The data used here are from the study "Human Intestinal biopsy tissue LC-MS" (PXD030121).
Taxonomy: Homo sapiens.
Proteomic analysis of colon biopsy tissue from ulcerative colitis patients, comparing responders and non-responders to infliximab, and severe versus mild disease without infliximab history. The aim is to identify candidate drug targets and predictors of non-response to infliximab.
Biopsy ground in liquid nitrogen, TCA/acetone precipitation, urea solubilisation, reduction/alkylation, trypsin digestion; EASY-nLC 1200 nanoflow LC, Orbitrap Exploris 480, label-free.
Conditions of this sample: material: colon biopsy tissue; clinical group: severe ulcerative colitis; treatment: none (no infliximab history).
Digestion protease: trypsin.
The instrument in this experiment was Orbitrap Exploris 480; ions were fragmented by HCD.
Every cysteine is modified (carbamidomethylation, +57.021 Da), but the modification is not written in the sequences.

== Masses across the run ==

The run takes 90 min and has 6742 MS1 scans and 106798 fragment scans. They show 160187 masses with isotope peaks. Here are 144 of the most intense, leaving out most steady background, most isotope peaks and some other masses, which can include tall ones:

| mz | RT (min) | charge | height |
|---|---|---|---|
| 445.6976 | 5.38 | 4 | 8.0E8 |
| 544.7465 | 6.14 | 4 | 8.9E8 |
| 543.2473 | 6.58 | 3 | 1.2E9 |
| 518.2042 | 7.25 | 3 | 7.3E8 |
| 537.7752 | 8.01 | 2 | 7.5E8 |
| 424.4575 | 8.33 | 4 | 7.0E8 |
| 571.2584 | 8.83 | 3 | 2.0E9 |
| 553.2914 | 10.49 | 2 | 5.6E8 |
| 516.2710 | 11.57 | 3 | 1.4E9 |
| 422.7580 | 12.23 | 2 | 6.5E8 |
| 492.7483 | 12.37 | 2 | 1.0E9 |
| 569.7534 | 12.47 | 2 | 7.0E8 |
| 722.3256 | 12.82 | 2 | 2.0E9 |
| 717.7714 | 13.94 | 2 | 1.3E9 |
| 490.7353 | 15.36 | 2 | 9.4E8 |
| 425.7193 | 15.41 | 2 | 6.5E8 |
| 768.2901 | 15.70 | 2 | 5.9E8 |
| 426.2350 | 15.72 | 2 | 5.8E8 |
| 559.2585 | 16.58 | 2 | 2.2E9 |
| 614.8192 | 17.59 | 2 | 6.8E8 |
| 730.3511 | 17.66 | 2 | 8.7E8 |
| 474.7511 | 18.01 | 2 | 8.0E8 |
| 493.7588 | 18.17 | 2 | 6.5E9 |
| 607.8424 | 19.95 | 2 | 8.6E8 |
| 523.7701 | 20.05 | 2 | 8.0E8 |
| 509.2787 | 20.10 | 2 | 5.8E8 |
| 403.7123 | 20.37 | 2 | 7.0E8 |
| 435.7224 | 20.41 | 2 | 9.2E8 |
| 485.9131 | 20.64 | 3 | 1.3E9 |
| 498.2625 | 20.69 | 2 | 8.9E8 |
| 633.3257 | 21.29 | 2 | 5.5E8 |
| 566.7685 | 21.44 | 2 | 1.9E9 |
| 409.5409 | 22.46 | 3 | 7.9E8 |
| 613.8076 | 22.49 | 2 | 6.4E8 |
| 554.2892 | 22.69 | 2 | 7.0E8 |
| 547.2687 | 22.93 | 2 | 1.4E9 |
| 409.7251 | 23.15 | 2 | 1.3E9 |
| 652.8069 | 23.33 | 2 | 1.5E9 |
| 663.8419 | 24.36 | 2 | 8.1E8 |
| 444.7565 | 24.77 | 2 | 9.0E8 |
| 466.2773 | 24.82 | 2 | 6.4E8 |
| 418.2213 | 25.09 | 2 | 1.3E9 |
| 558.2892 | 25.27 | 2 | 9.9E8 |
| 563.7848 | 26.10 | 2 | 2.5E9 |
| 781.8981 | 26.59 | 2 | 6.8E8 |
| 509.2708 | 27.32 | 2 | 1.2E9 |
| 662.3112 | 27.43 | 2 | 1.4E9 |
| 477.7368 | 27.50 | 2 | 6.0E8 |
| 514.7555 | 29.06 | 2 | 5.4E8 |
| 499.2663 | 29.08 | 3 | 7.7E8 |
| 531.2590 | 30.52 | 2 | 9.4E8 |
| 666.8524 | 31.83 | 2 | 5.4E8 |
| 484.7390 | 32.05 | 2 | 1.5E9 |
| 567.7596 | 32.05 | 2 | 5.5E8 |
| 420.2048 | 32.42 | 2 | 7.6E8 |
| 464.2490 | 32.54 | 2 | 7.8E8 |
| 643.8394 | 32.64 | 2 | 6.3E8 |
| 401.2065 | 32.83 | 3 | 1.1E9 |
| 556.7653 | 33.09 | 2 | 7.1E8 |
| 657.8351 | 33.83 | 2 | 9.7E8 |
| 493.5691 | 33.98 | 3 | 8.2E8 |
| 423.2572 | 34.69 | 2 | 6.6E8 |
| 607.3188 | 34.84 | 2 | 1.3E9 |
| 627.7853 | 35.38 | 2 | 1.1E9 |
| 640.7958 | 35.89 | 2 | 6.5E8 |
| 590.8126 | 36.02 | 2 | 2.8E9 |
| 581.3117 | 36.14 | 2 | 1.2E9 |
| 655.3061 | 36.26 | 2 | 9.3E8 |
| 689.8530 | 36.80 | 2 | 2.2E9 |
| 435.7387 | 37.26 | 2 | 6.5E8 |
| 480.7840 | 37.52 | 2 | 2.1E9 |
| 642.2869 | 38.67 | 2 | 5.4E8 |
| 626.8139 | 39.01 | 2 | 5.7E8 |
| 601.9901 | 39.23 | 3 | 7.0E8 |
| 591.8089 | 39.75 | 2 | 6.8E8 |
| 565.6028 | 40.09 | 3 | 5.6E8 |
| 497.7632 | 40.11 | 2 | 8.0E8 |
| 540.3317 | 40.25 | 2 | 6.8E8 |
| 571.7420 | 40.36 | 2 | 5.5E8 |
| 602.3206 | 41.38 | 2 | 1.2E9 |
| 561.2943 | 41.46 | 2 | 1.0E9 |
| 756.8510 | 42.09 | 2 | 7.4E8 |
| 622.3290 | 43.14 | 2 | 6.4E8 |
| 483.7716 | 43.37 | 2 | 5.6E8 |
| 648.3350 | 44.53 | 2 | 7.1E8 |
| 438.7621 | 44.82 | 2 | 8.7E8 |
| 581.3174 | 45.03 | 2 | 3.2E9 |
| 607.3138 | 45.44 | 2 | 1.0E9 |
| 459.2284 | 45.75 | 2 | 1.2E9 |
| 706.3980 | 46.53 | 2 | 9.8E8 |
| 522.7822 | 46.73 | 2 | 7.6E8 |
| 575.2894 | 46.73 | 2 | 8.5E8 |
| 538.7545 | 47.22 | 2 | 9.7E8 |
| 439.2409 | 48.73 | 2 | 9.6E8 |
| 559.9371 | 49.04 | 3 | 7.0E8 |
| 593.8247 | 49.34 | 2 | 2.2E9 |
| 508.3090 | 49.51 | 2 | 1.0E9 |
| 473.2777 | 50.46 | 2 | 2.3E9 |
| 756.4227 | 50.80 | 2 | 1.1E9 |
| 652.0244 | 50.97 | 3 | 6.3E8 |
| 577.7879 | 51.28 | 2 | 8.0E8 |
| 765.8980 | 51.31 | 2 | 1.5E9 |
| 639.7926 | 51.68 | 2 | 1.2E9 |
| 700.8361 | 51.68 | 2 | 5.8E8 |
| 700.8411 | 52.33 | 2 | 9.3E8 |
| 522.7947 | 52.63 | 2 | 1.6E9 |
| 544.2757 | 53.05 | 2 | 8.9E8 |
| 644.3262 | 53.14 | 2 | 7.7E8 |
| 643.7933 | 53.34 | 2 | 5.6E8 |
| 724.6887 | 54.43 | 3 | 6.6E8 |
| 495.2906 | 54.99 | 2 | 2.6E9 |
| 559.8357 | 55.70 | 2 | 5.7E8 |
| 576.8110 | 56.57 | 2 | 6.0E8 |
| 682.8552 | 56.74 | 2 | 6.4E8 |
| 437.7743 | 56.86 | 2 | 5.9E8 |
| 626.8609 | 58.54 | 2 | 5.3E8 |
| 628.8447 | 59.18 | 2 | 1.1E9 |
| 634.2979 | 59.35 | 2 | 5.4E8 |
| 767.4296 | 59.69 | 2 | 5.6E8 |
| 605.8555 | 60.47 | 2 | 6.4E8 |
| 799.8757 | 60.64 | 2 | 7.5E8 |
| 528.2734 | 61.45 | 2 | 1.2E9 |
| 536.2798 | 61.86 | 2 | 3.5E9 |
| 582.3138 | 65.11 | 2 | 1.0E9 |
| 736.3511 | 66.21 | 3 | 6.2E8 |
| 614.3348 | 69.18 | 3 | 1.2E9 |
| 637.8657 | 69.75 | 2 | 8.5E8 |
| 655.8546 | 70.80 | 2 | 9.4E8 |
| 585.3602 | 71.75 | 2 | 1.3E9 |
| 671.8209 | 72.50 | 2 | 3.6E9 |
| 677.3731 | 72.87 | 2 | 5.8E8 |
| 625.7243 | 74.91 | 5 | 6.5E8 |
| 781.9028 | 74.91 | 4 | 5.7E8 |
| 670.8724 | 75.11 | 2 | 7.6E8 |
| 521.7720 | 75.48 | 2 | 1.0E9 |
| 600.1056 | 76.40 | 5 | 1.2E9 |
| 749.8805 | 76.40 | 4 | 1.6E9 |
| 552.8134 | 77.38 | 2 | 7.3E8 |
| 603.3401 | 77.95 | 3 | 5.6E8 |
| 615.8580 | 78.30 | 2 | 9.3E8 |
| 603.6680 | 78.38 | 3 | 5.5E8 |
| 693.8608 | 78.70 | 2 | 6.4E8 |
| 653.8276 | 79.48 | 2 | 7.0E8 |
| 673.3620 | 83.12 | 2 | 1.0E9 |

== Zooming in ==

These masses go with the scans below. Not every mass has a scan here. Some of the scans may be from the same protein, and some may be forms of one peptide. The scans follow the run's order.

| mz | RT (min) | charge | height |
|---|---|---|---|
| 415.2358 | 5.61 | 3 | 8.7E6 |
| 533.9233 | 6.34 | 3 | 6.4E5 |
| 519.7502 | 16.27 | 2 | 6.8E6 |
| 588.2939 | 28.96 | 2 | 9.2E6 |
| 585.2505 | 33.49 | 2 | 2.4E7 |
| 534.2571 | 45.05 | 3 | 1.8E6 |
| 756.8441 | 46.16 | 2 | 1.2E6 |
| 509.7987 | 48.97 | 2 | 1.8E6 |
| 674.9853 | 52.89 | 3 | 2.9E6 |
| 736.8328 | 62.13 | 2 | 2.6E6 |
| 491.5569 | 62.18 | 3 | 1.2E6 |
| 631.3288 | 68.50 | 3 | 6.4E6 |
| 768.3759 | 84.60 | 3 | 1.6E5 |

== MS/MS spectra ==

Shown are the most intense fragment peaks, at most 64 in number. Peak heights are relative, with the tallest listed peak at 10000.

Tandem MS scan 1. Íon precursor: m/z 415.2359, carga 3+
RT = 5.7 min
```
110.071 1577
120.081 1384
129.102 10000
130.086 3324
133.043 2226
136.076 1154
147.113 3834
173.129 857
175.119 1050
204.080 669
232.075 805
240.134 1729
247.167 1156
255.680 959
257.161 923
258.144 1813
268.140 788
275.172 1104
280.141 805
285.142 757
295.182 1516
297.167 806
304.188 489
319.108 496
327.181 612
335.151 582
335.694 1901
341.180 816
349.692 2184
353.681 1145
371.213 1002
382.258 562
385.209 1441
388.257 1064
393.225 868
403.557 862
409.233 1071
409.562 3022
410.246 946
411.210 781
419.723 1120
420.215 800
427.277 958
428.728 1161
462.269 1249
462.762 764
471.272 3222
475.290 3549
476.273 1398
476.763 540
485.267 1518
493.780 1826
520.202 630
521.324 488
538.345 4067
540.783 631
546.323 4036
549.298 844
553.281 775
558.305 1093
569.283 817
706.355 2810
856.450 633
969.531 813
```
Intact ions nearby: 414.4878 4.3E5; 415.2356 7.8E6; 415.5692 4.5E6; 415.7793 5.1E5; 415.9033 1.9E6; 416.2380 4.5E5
ID: KCLRNPSIQK
Probability correct: 99%
Assigned peaks:
y(1)-H2O 129.102
y(1)-NH3 130.086
immonium C(cam) 133.043
y(1) 147.113
y(2)-H2O 257.161
y(2)-NH3 258.144
y(2) 275.172
b(6)²⁺ 385.209
y(3) 388.257
precursor-H2O³⁺ 409.233
precursor-NH3³⁺ 409.562
b(7)-H2O²⁺ 419.723
b(7)-NH3²⁺ 420.215
b(7)²⁺ 428.728
y(4) 475.290
b(8)-NH3²⁺ 476.763
b(8)²⁺ 485.267
b(9)-NH3²⁺ 540.783
b(9)²⁺ 549.298
y(9)²⁺ 558.305
b(7) 856.450
b(8) 969.531

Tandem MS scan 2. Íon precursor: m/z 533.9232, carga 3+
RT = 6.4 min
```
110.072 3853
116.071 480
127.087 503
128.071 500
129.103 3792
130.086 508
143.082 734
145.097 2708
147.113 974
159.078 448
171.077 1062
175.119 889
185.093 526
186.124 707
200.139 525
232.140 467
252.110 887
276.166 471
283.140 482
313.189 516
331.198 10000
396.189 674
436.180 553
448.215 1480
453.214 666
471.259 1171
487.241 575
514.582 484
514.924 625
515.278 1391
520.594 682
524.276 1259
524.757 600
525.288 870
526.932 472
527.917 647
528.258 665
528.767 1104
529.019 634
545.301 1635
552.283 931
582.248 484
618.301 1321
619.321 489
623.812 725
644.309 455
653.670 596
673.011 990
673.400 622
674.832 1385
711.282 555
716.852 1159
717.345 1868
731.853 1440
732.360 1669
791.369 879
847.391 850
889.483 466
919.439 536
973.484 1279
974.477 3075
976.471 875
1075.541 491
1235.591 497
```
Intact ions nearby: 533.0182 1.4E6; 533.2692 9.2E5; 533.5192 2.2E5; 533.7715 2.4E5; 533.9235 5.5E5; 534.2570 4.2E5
ID: HNLCGESEKEQIR
Probability correct: 99%
Assigned peaks:
immonium H 110.072
y(1) 175.119
b(2) 252.110
precursor-H2O³⁺ 527.917
y(4) 545.301
b(5) 582.248
y(5) 673.400
y(11)²⁺ 674.832
b(6) 711.282
y(12)²⁺ 731.853
y(12)²⁺ 13C 732.360
y(7) 889.483
y(9) 1075.541

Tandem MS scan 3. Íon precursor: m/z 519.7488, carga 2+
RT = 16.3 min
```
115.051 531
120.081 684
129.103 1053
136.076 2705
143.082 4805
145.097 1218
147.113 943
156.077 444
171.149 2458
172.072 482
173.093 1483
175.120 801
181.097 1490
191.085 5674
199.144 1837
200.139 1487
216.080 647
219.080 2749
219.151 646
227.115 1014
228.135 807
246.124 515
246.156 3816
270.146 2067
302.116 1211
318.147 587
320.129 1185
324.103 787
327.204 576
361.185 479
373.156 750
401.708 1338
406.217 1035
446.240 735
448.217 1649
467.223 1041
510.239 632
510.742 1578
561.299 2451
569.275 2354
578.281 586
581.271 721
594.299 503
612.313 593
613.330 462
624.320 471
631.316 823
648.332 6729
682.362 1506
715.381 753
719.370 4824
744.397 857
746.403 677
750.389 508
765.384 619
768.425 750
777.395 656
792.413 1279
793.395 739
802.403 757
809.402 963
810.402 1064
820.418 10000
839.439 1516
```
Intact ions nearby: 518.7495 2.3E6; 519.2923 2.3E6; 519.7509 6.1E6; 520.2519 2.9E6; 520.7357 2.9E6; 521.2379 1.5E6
ID: SMTASLSDAR
Probability correct: 99%
Assigned peaks:
int(TA-CO) 145.097
int(TA) 173.093
y(1) 175.120
a(2) 191.085
b(2) 219.080
y(2) 246.156
b(3)-H2O 302.116
b(3) 320.129
y(3) 361.185
b(4)-H2O 373.156
y(8)-H2O²⁺ 401.708
y(4) 448.217
y(9)-H2O²⁺ 467.223
precursor-H2O²⁺ 510.742
y(5) 561.299
y(6) 648.332
y(7) 719.370
y(8)-H2O 802.403
y(8) 820.418

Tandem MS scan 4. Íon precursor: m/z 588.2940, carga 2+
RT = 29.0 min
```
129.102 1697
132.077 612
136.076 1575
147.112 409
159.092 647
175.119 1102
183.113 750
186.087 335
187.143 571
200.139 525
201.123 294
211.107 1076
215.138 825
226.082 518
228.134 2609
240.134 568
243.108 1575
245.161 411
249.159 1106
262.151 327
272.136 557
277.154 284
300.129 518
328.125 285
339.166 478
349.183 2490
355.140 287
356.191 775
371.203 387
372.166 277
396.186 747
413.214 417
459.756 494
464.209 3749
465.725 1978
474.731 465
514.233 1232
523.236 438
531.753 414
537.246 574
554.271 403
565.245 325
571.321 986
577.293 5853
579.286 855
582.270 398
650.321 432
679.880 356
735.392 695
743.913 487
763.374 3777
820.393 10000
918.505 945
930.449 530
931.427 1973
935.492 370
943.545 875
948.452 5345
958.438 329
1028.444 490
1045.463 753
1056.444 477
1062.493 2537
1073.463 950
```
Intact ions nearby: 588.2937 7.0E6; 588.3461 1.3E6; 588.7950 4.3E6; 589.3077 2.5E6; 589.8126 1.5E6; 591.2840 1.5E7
ID: INQGWLDSSR
Probability correct: 99%
Assigned peaks:
immonium W 159.092
y(1) 175.119
int(QG) 186.087
a(2) 200.139
b(2)-NH3 211.107
b(2) 228.134
int(NQ) 243.108
y(2) 262.151
int(NQG) 300.129
b(3)-NH3 339.166
y(3) 349.183
b(3) 356.191
int(QGW) 372.166
b(4)-NH3 396.186
b(4) 413.214
y(4) 464.209
y(8)-H2O²⁺ 465.725
y(8)²⁺ 474.731
y(9)-NH3²⁺ 523.236
y(9)²⁺ 531.753
y(5) 577.293
precursor-H2O²⁺ 579.286
b(5)-NH3 582.270
y(6) 763.374
y(7) 820.393
y(8)-H2O 930.449
y(8)-NH3 931.427
y(8) 948.452
y(9)-NH3 1045.463
y(9) 1062.493

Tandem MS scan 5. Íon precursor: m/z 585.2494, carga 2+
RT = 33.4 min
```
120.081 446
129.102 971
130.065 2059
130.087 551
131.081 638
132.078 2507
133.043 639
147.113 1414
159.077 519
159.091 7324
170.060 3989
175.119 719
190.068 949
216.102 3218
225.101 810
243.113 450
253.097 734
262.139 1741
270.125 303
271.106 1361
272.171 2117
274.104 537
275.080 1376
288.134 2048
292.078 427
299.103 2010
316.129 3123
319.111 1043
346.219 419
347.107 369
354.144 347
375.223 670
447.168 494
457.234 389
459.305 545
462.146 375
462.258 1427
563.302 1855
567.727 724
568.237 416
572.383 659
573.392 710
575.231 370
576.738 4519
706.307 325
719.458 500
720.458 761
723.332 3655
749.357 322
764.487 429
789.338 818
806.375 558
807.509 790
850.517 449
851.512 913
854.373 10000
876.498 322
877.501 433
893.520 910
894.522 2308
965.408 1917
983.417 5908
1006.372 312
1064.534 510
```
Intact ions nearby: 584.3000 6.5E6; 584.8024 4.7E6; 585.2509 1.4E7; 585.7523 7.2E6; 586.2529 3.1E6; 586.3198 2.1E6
ID: WEMCTSIDK
Probability correct: 99%
Assigned peaks:
y(1)-H2O 129.102
y(1)-NH3 130.087
immonium C(cam) 133.043
y(1) 147.113
immonium W 159.091
y(2) 262.139
a(2) 288.134
int(MC) 292.078
b(2) 316.129
y(3) 375.223
b(3) 447.168
y(4) 462.258
y(5) 563.302
precursor-NH3²⁺ 576.738
y(6)-NH3 706.307
y(6) 723.332
y(7) 854.373
y(8)-H2O 965.408
y(8) 983.417

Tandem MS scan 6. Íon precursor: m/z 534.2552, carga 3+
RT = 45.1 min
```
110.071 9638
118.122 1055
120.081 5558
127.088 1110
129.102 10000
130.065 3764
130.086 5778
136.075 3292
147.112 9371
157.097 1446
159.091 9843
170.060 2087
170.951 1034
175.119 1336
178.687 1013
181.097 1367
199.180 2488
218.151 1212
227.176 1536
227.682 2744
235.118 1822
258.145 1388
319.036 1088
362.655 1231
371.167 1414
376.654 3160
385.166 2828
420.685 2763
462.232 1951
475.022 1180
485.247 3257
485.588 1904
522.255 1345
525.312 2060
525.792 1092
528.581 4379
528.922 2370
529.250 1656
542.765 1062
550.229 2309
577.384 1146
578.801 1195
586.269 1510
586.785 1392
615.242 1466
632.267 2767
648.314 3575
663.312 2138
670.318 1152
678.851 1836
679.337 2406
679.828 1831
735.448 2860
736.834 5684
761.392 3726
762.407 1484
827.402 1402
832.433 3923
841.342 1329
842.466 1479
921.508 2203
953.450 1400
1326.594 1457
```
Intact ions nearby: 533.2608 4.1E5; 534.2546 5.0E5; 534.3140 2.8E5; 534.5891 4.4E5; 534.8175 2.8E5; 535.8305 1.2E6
ID: KDWSDHALWWEK
Probability correct: 99%
Assigned peaks:
immonium H 110.071
y(1)-H2O 129.102
y(1)-NH3 130.086
y(1) 147.112
immonium W 159.091
y(2)-H2O 258.145
b(6)-NH3²⁺ 376.654
b(6)²⁺ 385.166
b(7)²⁺ 420.685
y(3) 462.232
y(7)²⁺ 485.247
precursor-NH3³⁺ 528.581
y(8)²⁺ 542.765
y(9)²⁺ 586.269
b(5)-NH3 615.242
b(5) 632.267
y(4) 648.314
b(10)²⁺ 663.312
y(10)-H2O²⁺ 670.318
y(11)²⁺ 736.834
y(5) 761.392
y(6) 832.433
b(8) 953.450

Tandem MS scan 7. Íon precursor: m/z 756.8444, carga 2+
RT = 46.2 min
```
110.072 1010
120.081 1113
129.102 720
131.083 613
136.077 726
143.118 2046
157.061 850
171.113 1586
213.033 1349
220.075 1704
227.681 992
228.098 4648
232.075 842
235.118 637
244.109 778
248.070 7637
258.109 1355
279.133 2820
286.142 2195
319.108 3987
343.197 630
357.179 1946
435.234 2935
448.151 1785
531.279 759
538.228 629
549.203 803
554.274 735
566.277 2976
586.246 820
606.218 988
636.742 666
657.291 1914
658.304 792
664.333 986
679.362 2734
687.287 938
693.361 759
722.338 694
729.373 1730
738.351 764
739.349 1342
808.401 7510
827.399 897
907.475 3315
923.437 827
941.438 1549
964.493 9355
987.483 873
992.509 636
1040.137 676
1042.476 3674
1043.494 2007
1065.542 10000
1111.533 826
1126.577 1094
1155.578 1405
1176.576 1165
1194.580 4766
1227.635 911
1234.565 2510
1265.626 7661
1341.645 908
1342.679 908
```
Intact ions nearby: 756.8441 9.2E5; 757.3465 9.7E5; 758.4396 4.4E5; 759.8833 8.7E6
ID: SCAETGVELMRPY
Probability correct: 99%
Assigned peaks:
immonium Y 136.077
a(2) 220.075
int(CA) 232.075
b(2) 248.070
y(2) 279.133
int(GVE) 286.142
b(3) 319.108
y(3) 435.234
b(4) 448.151
b(5) 549.203
y(4) 566.277
b(6) 606.218
b(12)-H2O²⁺ 657.291
y(5) 679.362
b(7)-H2O 687.287
y(6) 808.401
y(7) 907.475
y(8) 964.493
y(9) 1065.542
y(10)-H2O 1176.576
y(10) 1194.580
b(11) 1234.565
y(11) 1265.626

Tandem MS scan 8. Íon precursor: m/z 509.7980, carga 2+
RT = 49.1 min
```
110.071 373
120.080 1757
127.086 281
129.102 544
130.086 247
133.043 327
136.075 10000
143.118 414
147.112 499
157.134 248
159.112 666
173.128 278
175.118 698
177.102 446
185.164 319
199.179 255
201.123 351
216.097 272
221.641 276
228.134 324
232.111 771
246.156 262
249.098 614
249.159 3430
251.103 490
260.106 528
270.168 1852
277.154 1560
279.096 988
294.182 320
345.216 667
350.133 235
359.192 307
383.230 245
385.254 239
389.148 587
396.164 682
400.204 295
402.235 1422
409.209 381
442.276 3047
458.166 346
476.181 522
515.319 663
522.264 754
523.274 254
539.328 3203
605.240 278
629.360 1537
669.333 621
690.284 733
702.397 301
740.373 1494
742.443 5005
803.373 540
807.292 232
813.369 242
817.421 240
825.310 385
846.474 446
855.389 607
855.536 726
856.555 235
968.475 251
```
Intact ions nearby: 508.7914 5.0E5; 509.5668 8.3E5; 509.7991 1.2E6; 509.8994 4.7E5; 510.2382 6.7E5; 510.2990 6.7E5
ID: YLLNIGPTK
Probability correct: 99%
Assigned peaks:
y(1)-H2O 129.102
y(1)-NH3 130.086
immonium Y 136.075
y(1) 147.112
int(LN) 228.134
a(2) 249.159
b(2) 277.154
y(3) 345.216
y(4) 402.235
y(5) 515.319
y(6) 629.360
y(7) 742.443
y(8) 855.536

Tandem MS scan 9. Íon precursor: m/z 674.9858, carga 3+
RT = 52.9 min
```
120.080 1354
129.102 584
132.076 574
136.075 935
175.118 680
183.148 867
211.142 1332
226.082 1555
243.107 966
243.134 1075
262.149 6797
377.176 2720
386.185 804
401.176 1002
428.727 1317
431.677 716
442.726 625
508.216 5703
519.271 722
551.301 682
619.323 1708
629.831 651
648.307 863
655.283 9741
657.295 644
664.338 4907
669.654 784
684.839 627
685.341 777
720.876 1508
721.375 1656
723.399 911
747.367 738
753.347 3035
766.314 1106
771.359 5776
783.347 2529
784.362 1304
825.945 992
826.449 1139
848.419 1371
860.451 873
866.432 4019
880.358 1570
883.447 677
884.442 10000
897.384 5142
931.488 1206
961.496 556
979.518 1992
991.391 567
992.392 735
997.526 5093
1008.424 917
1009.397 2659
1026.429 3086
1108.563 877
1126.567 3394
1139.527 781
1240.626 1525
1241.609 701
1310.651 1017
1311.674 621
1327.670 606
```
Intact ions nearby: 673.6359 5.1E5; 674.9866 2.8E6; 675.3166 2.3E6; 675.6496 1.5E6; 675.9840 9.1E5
ID: EQIREDILENQFMDSR
Probability correct: 99%
Assigned peaks:
immonium F 120.080
y(1) 175.118
int(NQ) 243.107
int(LE) 243.134
y(2) 262.149
y(3) 377.176
b(6)²⁺ 386.185
int(RED) 401.176
b(7)²⁺ 442.726
y(4) 508.216
y(5) 655.283
b(11)²⁺ 684.839
b(11)²⁺ 13C 685.341
b(6)-H2O 753.347
y(6)-NH3 766.314
b(6) 771.359
y(6) 783.347
b(7)-H2O 866.432
y(7)-NH3 880.358
b(7) 884.442
y(7) 897.384
b(8)-H2O 979.518
b(8) 997.526
y(8)-H2O 1008.424
y(8)-NH3 1009.397
y(8) 1026.429
b(9)-H2O 1108.563
b(9) 1126.567

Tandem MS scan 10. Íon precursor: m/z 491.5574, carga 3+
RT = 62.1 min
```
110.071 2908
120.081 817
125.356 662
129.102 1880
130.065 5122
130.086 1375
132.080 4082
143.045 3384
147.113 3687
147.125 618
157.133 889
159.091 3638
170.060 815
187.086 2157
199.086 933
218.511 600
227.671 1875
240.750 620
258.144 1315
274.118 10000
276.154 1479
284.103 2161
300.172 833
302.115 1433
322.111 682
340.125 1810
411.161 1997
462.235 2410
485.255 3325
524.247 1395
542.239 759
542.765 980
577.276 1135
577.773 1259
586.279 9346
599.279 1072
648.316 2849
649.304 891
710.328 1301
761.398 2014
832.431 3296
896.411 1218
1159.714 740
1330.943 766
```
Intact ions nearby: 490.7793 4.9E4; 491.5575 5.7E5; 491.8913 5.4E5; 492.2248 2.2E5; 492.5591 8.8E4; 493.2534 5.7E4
Against scan 6, this peptide measures about 128.09 Da lighter. Recurring here: scan 6's y(1), y(3), y(4), y(5), y(6), y(7)²⁺, y(8)²⁺ and y(9)²⁺.
ID: DWSDHALWWEK
Probability correct: 99%
Assigned peaks:
immonium H 110.071
y(1)-H2O 129.102
y(1)-NH3 130.086
y(1) 147.113
immonium W 159.091
y(2)-H2O 258.144
a(2) 274.118
y(2) 276.154
b(2)-H2O 284.103
int(LW) 300.172
b(2) 302.115
int(SDH) 340.125
int(SDHA) 411.161
y(3) 462.235
y(7)²⁺ 485.255
y(8)²⁺ 542.765
y(9)-H2O²⁺ 577.276
y(9)-NH3²⁺ 577.773
y(9)²⁺ 586.279
y(4) 648.316
y(5) 761.398
y(6) 832.431

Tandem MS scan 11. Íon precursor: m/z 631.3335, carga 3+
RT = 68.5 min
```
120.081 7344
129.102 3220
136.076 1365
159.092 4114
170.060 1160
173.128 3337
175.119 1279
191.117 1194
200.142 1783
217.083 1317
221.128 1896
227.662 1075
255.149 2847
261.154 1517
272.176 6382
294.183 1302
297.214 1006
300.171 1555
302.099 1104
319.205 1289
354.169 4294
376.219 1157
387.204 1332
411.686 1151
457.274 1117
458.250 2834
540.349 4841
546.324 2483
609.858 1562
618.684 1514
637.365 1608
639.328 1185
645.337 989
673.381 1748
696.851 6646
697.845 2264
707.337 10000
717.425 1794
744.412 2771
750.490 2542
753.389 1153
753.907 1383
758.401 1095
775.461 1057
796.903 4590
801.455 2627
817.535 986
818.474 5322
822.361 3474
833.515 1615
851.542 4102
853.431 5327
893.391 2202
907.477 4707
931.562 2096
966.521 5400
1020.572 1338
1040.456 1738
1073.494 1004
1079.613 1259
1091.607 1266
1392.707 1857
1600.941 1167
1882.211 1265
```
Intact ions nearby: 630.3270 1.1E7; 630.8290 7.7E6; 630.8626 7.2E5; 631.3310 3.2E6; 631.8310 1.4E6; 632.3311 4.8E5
ID: WLSIN(deam)GEAIYASKPWR
Probability correct: 90%
Assigned peaks:
immonium Y 136.076
immonium W 159.092
y(1) 175.119
a(2) 272.176
b(2) 300.171
int(N(deam)GE) 302.099
b(3) 387.204
y(3) 458.250
y(11)²⁺ 639.328
y(5) 673.381
y(12)²⁺ 696.851
y(6) 744.412
y(13)²⁺ 753.389
y(14)²⁺ 796.903
y(7) 907.477
y(8) 1020.572
y(9) 1091.607
y(12) 1392.707

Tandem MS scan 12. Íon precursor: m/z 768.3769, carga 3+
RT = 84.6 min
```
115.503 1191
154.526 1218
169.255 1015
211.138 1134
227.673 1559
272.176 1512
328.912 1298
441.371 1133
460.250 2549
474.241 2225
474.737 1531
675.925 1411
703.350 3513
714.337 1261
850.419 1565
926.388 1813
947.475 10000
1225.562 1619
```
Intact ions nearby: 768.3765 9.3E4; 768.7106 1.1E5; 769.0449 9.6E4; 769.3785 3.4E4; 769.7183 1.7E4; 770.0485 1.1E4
ID: no peptide assigned

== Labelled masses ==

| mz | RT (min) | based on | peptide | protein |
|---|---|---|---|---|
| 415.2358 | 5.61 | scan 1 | KCLRNPSIQK | SPON1 |
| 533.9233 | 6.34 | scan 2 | HNLCGESEKEQIR | GSTM2 |
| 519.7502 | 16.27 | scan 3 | SMTASLSDAR | SEC24A |
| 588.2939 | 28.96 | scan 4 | INQGWLDSSR | FERMT2 |
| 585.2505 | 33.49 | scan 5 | WEMCTSIDK | FUCA1 |
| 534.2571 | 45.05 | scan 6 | KDWSDHALWWEK | FERMT2 |
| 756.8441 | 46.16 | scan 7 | SCAETGVELMRPY | UBLCP1 |
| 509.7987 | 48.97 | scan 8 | YLLNIGPTK | FUCA1 |
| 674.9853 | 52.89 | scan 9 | EQIREDILENQFMDSR | GSTM2 |
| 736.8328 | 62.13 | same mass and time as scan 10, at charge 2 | DWSDHALWWEK | FERMT2 |
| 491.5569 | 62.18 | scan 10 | DWSDHALWWEK | FERMT2 |
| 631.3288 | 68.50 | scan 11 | WLSIN(deam)GEAIYASKPWR | FUCA1 |
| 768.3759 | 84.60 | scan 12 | unknown | - |

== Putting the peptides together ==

- Scans 2 and 9: 2 peptides of Glutathione S-transferase Mu 2 (GSTM2, P28161). These scans cover residues 84-108 of its 218 residues.
- Scans 4, 6 and 10: 3 peptides of Fermitin family homolog 2 (FERMT2, Q96AC1). These scans cover residues 56-67 and 248-257 of its 680 residues.
- Scans 5, 8 and 11: 3 peptides of Tissue alpha-L-fucosidase (FUCA1, P04066). These scans cover residues 293-301, 335-343 and 361-376 of its 466 residues.